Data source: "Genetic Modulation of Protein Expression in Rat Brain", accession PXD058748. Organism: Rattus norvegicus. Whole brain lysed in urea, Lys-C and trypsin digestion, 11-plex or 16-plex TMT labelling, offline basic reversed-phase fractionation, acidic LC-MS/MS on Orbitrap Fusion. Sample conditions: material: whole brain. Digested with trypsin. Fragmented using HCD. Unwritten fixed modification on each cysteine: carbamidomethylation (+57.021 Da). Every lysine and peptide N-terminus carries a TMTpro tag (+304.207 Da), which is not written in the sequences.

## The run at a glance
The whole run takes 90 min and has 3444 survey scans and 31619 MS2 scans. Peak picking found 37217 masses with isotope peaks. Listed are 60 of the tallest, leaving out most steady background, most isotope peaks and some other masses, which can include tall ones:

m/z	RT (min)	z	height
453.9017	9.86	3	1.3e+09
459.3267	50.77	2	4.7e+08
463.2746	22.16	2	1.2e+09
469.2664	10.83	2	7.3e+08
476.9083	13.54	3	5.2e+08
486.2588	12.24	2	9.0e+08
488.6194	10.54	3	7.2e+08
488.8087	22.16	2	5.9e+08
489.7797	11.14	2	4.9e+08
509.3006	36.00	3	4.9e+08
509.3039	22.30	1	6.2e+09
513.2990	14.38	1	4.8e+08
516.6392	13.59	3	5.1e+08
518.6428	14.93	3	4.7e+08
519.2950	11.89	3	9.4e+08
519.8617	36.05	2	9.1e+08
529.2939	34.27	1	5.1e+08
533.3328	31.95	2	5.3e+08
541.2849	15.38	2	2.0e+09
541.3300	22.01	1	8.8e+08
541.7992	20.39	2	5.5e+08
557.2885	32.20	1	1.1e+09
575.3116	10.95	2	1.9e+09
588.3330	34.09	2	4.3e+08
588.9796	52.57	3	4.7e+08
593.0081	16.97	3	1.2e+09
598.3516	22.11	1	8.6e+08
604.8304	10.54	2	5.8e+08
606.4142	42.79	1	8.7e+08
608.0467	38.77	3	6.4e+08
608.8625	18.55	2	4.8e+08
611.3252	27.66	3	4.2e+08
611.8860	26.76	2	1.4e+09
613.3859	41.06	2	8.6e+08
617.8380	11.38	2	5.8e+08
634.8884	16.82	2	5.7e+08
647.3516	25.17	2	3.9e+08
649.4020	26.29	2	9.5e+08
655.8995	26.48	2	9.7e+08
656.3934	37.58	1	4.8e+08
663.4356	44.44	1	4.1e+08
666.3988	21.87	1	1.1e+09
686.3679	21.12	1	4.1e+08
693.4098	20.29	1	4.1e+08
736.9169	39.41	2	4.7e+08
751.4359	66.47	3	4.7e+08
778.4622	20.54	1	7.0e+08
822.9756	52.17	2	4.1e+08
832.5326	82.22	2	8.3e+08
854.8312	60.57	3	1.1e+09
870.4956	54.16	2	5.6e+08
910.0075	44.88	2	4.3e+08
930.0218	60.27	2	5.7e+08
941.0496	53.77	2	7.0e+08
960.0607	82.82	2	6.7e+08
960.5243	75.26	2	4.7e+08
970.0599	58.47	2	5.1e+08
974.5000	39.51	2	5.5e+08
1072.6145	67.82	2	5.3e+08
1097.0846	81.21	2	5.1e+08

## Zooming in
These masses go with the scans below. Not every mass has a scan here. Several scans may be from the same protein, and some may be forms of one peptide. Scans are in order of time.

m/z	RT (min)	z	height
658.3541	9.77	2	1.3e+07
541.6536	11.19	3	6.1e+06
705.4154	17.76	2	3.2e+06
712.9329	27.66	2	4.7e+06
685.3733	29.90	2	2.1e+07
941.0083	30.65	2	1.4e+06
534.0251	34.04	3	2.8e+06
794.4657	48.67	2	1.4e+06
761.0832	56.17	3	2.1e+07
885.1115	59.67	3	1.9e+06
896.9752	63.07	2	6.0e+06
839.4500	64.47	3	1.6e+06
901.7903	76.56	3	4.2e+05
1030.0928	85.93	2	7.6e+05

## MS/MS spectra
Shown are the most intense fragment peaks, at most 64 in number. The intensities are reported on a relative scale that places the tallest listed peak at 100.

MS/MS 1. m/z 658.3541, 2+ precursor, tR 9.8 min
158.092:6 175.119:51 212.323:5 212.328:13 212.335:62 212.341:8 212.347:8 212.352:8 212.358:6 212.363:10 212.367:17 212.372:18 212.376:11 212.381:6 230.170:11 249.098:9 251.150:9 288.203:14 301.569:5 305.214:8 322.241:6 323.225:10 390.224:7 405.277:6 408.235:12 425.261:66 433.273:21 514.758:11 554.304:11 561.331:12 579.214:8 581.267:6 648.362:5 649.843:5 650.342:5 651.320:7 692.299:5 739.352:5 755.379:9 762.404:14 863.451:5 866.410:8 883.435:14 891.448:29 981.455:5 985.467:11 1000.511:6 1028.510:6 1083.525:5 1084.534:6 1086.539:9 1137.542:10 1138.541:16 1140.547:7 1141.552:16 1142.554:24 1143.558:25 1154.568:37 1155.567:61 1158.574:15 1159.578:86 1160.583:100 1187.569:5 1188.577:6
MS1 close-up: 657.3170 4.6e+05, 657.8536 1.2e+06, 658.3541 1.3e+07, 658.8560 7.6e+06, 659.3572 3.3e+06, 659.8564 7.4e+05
Likeliest peptide: QQSNEHLR [high]
Source protein: Alpha-actinin-4 (Actn4, Q9QXQ0)
Interpreted peaks:
175.119	y1
288.203	y2
425.261	y3
554.304	y4
755.379	y6
883.435	y7
433.273	b1
561.331	b2
648.362	b3
762.404	b4
891.448	b5
1028.510	b6
514.758	b6^2
158.092	y1-NH3
408.235	y3-NH3
650.342	y5-H2O
651.320	y5-NH3
866.410	y7-NH3
405.277	a1
863.451	a5
1000.511	a6
649.843	precursor-NH3^2
305.214	cleaved tag

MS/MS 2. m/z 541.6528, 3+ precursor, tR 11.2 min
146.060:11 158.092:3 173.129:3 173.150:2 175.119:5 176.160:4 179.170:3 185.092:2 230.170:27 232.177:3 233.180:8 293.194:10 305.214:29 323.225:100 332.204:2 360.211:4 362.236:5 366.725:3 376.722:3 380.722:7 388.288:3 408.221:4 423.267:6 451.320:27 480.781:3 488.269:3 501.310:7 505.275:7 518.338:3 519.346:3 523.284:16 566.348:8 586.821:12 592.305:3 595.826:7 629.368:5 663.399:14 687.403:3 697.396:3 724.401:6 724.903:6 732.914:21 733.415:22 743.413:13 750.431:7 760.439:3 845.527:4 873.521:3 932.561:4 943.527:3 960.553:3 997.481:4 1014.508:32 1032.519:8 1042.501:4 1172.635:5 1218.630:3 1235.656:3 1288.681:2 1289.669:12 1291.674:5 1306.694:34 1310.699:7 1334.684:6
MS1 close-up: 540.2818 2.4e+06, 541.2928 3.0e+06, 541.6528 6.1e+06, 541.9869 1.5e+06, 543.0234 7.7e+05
Likeliest peptide: GRQNISPDK [high]
Source protein: Cytoplasmic dynein 1 heavy chain 1 (Dync1h1, P38650)
Interpreted peaks:
451.320	y1
566.348	y2
663.399	y3
332.204	y3^2
750.431	y4
362.236	b1
518.338	b2
760.439	b4
380.722	b4^2
873.521	b5
960.553	b6
480.781	b6^2
1172.635	b8
586.821	b8^2
501.310	b2-NH3
629.368	b3-NH3
743.413	b4-NH3
943.527	b6-NH3
845.527	a5
932.561	a6
305.214	cleaved tag

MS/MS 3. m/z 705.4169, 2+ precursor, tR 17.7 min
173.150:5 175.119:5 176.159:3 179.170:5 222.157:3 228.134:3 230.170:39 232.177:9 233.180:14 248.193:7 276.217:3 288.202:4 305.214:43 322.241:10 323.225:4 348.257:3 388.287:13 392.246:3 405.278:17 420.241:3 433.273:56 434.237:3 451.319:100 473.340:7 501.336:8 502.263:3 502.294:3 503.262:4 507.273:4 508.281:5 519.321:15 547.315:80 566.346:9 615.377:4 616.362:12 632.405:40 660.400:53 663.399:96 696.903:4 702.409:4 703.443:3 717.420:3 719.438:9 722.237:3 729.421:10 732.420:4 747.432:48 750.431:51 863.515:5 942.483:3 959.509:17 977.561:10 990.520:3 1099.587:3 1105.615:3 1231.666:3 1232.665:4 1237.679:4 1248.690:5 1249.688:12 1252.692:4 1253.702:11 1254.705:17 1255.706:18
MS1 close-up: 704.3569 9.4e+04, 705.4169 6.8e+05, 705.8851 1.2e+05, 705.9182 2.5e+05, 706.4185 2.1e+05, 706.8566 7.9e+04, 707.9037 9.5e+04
Compared with scan 2, this peptide measures about 213.12 Da lighter. Recurring here: scan 2's y1, y2, y3 and y4. Shifted by that mass: scan 2's b4 to 547.315 (b2 here), b5 to 660.400 (b3 here), b6 to 747.432 (b4 here), b8 to 959.509 (b6 here).
Likeliest peptide: QNISPDK [high]
Source protein: Cytoplasmic dynein 1 heavy chain 1 (Dync1h1, P38650)
Interpreted peaks:
451.319	y1
566.346	y2
663.399	y3
750.431	y4
863.515	y5
977.561	y6
433.273	b1
547.315	b2
660.400	b3
747.432	b4
959.509	b6
732.420	y4-H2O
729.421	b4-H2O
942.483	b6-NH3
405.278	a1
519.321	a2
632.405	a3
719.438	a4
696.903	precursor-NH3^2
228.134	internal-NI
305.214	cleaved tag

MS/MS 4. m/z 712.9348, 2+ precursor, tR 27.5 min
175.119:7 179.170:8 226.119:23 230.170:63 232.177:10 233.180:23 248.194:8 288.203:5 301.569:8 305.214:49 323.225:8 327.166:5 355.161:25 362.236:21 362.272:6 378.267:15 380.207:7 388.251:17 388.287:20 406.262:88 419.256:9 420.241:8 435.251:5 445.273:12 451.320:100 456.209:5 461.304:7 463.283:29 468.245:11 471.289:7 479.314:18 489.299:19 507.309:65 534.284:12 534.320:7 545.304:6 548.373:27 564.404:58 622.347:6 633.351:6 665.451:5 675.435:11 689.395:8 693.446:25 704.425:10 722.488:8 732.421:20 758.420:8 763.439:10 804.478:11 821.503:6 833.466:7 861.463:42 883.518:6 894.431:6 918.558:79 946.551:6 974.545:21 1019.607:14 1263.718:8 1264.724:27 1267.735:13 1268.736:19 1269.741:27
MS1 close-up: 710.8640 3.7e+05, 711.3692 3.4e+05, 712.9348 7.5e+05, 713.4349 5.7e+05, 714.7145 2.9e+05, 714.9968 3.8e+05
Likeliest peptide: TTPQELK [fairly high]
Source protein: Mitochondrial ribonuclease P catalytic subunit (Prorp, B5DF07)
Interpreted peaks:
451.320	y1
564.404	y2
693.446	y3
821.503	y4
918.558	y5
1019.607	y6
406.262	b1
507.309	b2
732.421	b4
861.463	b5
974.545	b6
675.435	y3-H2O
804.478	y4-NH3
489.299	b2-H2O
378.267	a1
479.314	a2
833.466	a5
946.551	a6
704.425	precursor-NH3^2
226.119	internal-PQ
327.166	internal-TPQ
355.161	internal-PQE
456.209	internal-TPQE
468.245	internal-PQEL
305.214	cleaved tag

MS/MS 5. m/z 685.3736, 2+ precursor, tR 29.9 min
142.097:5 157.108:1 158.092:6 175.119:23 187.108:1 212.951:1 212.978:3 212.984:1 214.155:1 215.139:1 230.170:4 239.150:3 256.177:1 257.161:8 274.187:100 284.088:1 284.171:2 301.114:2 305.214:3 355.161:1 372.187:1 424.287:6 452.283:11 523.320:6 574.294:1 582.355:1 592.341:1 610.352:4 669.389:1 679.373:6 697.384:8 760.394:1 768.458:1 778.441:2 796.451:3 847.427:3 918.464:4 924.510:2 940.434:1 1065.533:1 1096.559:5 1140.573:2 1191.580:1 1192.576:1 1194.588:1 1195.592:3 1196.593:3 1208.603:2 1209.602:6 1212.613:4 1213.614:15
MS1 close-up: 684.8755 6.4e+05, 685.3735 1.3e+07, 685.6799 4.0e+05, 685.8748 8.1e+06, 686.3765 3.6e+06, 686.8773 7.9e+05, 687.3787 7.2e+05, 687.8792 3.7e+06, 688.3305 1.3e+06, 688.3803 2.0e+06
Likeliest peptide: FASSVQGDVR [high]
Source protein: Ketimine reductase mu-crystallin (Crym, Q9QYU4)
Interpreted peaks:
175.119	y1
274.187	y2
574.294	y5
760.394	y7
847.427	y8
918.464	y9
452.283	b1
523.320	b2
610.352	b3
697.384	b4
796.451	b5
924.510	b6
1096.559	b8
157.108	y1-H2O
158.092	y1-NH3
256.177	y2-H2O
257.161	y2-NH3
372.187	y3-NH3
592.341	b3-H2O
679.373	b4-H2O
778.441	b5-H2O
424.287	a1
582.355	a3
669.389	a4
768.458	a5
187.108	internal-SV
301.114	internal-QGD
305.214	cleaved tag

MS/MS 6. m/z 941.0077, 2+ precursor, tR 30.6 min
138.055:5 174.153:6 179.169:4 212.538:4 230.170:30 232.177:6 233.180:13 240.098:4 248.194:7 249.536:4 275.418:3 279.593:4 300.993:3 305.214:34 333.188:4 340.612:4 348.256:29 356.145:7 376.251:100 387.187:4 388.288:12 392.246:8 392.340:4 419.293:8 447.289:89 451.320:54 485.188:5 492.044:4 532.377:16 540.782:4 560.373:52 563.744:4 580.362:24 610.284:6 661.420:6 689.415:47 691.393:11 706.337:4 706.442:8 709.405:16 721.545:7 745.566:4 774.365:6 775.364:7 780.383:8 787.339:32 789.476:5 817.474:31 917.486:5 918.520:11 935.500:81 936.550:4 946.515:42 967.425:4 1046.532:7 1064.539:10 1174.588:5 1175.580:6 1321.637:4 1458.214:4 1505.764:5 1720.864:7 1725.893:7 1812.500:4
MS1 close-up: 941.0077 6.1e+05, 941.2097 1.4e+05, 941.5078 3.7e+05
Likeliest peptide: AALEQEPEEEK [high]
Source protein: Calmegin (Clgn, D3ZFS2)
Interpreted peaks:
451.320	y1
580.362	y2
709.405	y3
935.500	y5
1064.539	y6
1321.637	y8
1505.764	y10
376.251	b1
447.289	b2
560.373	b3
689.415	b4
817.474	b5
946.515	b6
691.393	y3-H2O
917.486	y5-H2O
1046.532	y6-H2O
1174.588	y7-H2O
1175.580	y7-NH3
348.256	a1
419.293	a2
532.377	a3
661.420	a4
789.476	a5
918.520	a6
356.145	internal-EPE
485.188	internal-EPEE
305.214	cleaved tag

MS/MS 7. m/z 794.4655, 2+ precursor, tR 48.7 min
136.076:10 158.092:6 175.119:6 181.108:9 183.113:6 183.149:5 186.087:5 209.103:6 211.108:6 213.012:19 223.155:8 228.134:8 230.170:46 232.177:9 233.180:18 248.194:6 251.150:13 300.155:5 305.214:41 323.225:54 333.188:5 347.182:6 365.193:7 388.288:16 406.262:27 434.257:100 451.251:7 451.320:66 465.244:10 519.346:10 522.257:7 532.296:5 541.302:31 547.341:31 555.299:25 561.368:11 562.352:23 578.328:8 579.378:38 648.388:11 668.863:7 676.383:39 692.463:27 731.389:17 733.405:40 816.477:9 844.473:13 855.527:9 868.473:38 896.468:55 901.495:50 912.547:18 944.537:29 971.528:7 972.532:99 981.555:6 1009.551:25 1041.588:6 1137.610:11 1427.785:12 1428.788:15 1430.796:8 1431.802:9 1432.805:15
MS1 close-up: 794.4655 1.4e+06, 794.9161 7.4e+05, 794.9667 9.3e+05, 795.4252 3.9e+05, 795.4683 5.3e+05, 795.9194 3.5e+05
Likeliest peptide: ELEGYLQK [medium] or ELEGYIQK [very low]
Source protein: Galactose mutarotase (Galm, Q66HG4) (or a close relative)
Interpreted peaks for the leading candidate:
451.320	y1
579.378	y2
692.463	y3
855.527	y4
912.547	y5
1041.588	y6
434.257	b1
547.341	b2
676.383	b3
733.405	b4
896.468	b5
1009.551	b6
1137.610	b7
561.368	y2-H2O
562.352	y2-NH3
406.262	a1
519.346	a2
648.388	a3
868.473	a5
981.555	a6
300.155	internal-LEG
136.076	immonium Y
305.214	cleaved tag

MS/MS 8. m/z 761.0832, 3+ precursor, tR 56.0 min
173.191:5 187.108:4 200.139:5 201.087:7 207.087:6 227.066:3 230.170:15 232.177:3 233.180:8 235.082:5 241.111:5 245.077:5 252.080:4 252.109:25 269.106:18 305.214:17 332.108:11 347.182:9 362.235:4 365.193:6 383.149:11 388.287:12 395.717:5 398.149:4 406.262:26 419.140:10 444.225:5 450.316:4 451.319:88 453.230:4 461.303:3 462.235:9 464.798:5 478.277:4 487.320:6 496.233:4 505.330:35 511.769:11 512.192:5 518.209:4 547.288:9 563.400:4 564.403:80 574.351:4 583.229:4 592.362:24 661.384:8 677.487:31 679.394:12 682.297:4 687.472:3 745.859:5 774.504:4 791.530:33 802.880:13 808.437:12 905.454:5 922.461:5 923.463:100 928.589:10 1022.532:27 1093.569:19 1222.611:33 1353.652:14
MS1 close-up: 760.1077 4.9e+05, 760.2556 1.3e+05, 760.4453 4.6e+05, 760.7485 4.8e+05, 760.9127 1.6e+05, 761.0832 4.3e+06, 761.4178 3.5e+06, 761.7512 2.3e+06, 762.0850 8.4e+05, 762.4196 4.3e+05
Likeliest peptide: TVSSEDVAEMHNILK [high]
Source protein: Phosphatidylinositol 5-phosphate 4-kinase type-2 beta (Pip4k2b, O88377)
Interpreted peaks:
451.319	y1
564.403	y2
677.487	y3
791.530	y4
928.589	y5
464.798	y5^2
406.262	b1
505.330	b2
592.362	b3
679.394	b4
808.437	b5
923.463	b6
1022.532	b7
1093.569	b8
1222.611	b9
1353.652	b10
745.859	b11^2
802.880	b12^2
774.504	y4-NH3
487.320	b2-H2O
574.351	b3-H2O
661.384	b4-H2O
905.454	b6-H2O
187.108	internal-VS
201.087	internal-AE
227.066	internal-ED-H2O
241.111	internal-MH-CO
245.077	internal-ED
252.109	internal-HN
269.106	internal-MH
332.108	internal-SED
365.193	internal-HNI
383.149	internal-MHN
398.149	internal-EMH
419.140	internal-SSED
478.277	internal-HNIL
496.233	internal-MHNI
512.192	internal-EMHN
305.214	cleaved tag

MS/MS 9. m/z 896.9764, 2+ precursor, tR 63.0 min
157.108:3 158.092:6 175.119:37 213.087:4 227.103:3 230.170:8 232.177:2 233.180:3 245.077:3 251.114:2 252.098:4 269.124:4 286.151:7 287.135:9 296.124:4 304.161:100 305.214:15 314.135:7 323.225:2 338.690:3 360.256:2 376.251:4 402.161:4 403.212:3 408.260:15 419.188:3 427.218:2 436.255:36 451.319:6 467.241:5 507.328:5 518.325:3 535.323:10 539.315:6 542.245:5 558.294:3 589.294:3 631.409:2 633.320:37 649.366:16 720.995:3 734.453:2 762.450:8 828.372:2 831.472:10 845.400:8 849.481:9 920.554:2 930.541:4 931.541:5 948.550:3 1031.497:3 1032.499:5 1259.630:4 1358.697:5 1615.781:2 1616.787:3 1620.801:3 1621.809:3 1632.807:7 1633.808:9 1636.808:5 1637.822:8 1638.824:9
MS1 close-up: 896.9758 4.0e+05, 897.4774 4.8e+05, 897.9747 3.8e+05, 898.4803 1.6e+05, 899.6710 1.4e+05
Likeliest peptide: MVNLSVPDTIDER [high]
Source protein: Lymphocyte cytosolic protein 1 (Lcp1, A0A8I6G984)
Interpreted peaks:
175.119	y1
304.161	y2
419.188	y3
633.320	y5
845.400	y7
1031.497	y9
436.255	b1
535.323	b2
649.366	b3
762.450	b4
849.481	b5
948.550	b6
157.108	y1-H2O
158.092	y1-NH3
286.151	y2-H2O
287.135	y2-NH3
402.161	y3-NH3
828.372	y7-NH3
831.472	b5-H2O
930.541	b6-H2O
408.260	a1
507.328	a2
734.453	a4
920.554	a6
213.087	internal-PD
245.077	internal-DE
296.124	internal-PDT-H2O
314.135	internal-PDT
427.218	internal-PDTI
542.245	internal-PDTID
305.214	cleaved tag

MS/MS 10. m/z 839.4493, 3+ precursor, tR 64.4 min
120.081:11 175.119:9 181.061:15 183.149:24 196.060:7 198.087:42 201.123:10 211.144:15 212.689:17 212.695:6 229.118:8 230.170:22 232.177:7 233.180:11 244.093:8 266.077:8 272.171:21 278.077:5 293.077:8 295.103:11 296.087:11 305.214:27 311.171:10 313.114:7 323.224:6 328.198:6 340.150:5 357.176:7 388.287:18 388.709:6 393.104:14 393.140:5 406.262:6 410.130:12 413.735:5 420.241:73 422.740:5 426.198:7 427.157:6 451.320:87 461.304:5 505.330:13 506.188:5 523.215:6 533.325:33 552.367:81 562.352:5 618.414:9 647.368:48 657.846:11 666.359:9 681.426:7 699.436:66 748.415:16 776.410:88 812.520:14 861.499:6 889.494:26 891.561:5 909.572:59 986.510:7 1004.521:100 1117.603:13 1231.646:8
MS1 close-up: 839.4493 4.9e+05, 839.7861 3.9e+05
Likeliest peptide: DINEIDINM[+15.9949]NDPLFTK [fairly high]
Source protein: Neuroendocrine convertase 2 (Pcsk2, P28841)
Interpreted peaks:
451.320	y1
552.367	y2
699.436	y3
812.520	y4
909.572	y5
420.241	b1
533.325	b2
647.368	b3
776.410	b4
889.494	b5
1004.521	b6
1117.603	b7
1231.646	b8
681.426	y3-H2O
891.561	y5-H2O
986.510	b6-H2O
505.330	a2
748.415	a4
861.499	a5
183.149	internal-PL-CO
201.123	internal-ID-CO
211.144	internal-PL
229.118	internal-ID
244.093	internal-NE
357.176	internal-INE
120.081	immonium F
305.214	cleaved tag

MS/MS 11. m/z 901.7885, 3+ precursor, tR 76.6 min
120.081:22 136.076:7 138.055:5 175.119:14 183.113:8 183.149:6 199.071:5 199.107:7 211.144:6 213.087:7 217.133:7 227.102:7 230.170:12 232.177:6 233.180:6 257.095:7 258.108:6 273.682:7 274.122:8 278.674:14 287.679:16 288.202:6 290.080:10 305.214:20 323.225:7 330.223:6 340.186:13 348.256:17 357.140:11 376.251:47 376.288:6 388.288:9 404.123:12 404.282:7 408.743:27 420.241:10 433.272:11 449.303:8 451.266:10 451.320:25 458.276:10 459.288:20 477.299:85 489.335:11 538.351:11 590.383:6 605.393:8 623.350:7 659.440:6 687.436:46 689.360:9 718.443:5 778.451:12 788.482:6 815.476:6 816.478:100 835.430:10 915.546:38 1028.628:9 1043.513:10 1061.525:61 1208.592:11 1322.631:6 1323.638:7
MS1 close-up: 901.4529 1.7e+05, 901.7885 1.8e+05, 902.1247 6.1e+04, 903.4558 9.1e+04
Likeliest peptide: ATPIEVLCENFPEEM[+15.9949]ATYLR [fairly high]
Source protein: Casein kinase I isoform gamma-3 (Csnk1g3, Q62763)
Interpreted peaks:
175.119	y1
288.202	y2
451.266	y3
623.350	y5
376.251	b1
477.299	b2
687.436	b4
816.478	b5
915.546	b6
1028.628	b7
835.430	y7-CH4SO
1061.525	y9-CH4SO
1208.592	y10-CH4SO
1322.631	y11-CH4SO
459.288	b2-H2O
348.256	a1
449.303	a2
659.440	a4
788.482	a5
183.149	internal-PI-CO
199.107	internal-TP
211.144	internal-PI
227.102	internal-PE
274.122	internal-LC
290.080	internal-CE
340.186	internal-PIE
404.123	internal-CEN
120.081	immonium F
136.076	immonium Y
305.214	cleaved tag
1323.638	y11-CH4SO M+1

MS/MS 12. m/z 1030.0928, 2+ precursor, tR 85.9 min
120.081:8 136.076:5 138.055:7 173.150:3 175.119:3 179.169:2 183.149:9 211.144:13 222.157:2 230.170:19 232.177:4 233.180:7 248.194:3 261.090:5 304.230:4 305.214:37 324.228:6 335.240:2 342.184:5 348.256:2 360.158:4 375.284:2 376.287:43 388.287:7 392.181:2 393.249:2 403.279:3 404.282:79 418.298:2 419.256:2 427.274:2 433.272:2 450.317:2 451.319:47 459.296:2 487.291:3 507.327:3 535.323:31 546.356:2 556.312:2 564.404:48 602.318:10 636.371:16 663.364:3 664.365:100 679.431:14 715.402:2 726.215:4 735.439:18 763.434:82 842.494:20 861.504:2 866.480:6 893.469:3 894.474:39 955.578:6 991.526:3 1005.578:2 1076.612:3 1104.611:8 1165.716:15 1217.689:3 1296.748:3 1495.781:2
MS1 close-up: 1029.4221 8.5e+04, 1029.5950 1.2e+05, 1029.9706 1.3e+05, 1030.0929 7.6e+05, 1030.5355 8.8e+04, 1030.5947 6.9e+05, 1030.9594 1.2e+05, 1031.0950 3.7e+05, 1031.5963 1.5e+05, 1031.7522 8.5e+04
Likeliest peptide: VMEVMPLIYDLK [high]
Source protein: Pyruvate dehydrogenase phosphatase regulatory subunit, mitochondrial (Pdpr, A0A8I5ZQQ3)
Interpreted peaks:
451.319	y1
564.404	y2
679.431	y3
842.494	y4
955.578	y5
1165.716	y7
1296.748	y8
404.282	b1
535.323	b2
664.365	b3
763.434	b4
894.474	b5
991.526	b6
1104.611	b7
1217.689	b8
1495.781	b10
376.287	a1
507.327	a2
636.371	a3
735.439	a4
866.480	a5
1076.612	a7
183.149	internal-PL-CO
211.144	internal-PL
261.090	internal-ME
324.228	internal-PLI
342.184	internal-MPL
360.158	internal-MEV
392.181	internal-IYD
487.291	internal-PLIY
602.318	internal-PLIYD
715.402	internal-PLIYDL
136.076	immonium Y
305.214	cleaved tag

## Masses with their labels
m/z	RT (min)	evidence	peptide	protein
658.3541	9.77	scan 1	QQSNEHLR	Actn4
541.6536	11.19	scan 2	GRQNISPDK	Dync1h1
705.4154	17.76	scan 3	QNISPDK	Dync1h1
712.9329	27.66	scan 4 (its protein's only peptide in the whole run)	TTPQELK	Prorp (rests on one peptide)
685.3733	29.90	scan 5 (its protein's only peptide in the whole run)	FASSVQGDVR	Crym (rests on one peptide)
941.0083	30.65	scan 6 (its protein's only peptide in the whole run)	AALEQEPEEEK	Clgn (rests on one peptide)
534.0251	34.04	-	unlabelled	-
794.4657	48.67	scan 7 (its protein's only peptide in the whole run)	ELEGYLQK (I or L uncertain)	Galm (or a close relative) (rests on one peptide)
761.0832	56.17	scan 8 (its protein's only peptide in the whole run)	TVSSEDVAEMHNILK	Pip4k2b (rests on one peptide)
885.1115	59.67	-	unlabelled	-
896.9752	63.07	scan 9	MVNLSVPDTIDER	Lcp1
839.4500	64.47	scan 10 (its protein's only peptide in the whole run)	DINEIDINM[+15.9949]NDPLFTK	Pcsk2 (rests on one peptide)
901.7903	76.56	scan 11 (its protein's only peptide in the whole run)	ATPIEVLCENFPEEM[+15.9949]ATYLR	Csnk1g3 (rests on one peptide)
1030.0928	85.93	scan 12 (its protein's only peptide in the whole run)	VMEVMPLIYDLK	Pdpr (rests on one peptide)

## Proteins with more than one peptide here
- Scans 2 and 3: 2 peptides of Cytoplasmic dynein 1 heavy chain 1 (Dync1h1, P38650). These scans cover residues 4227-4235 of its 4644 residues.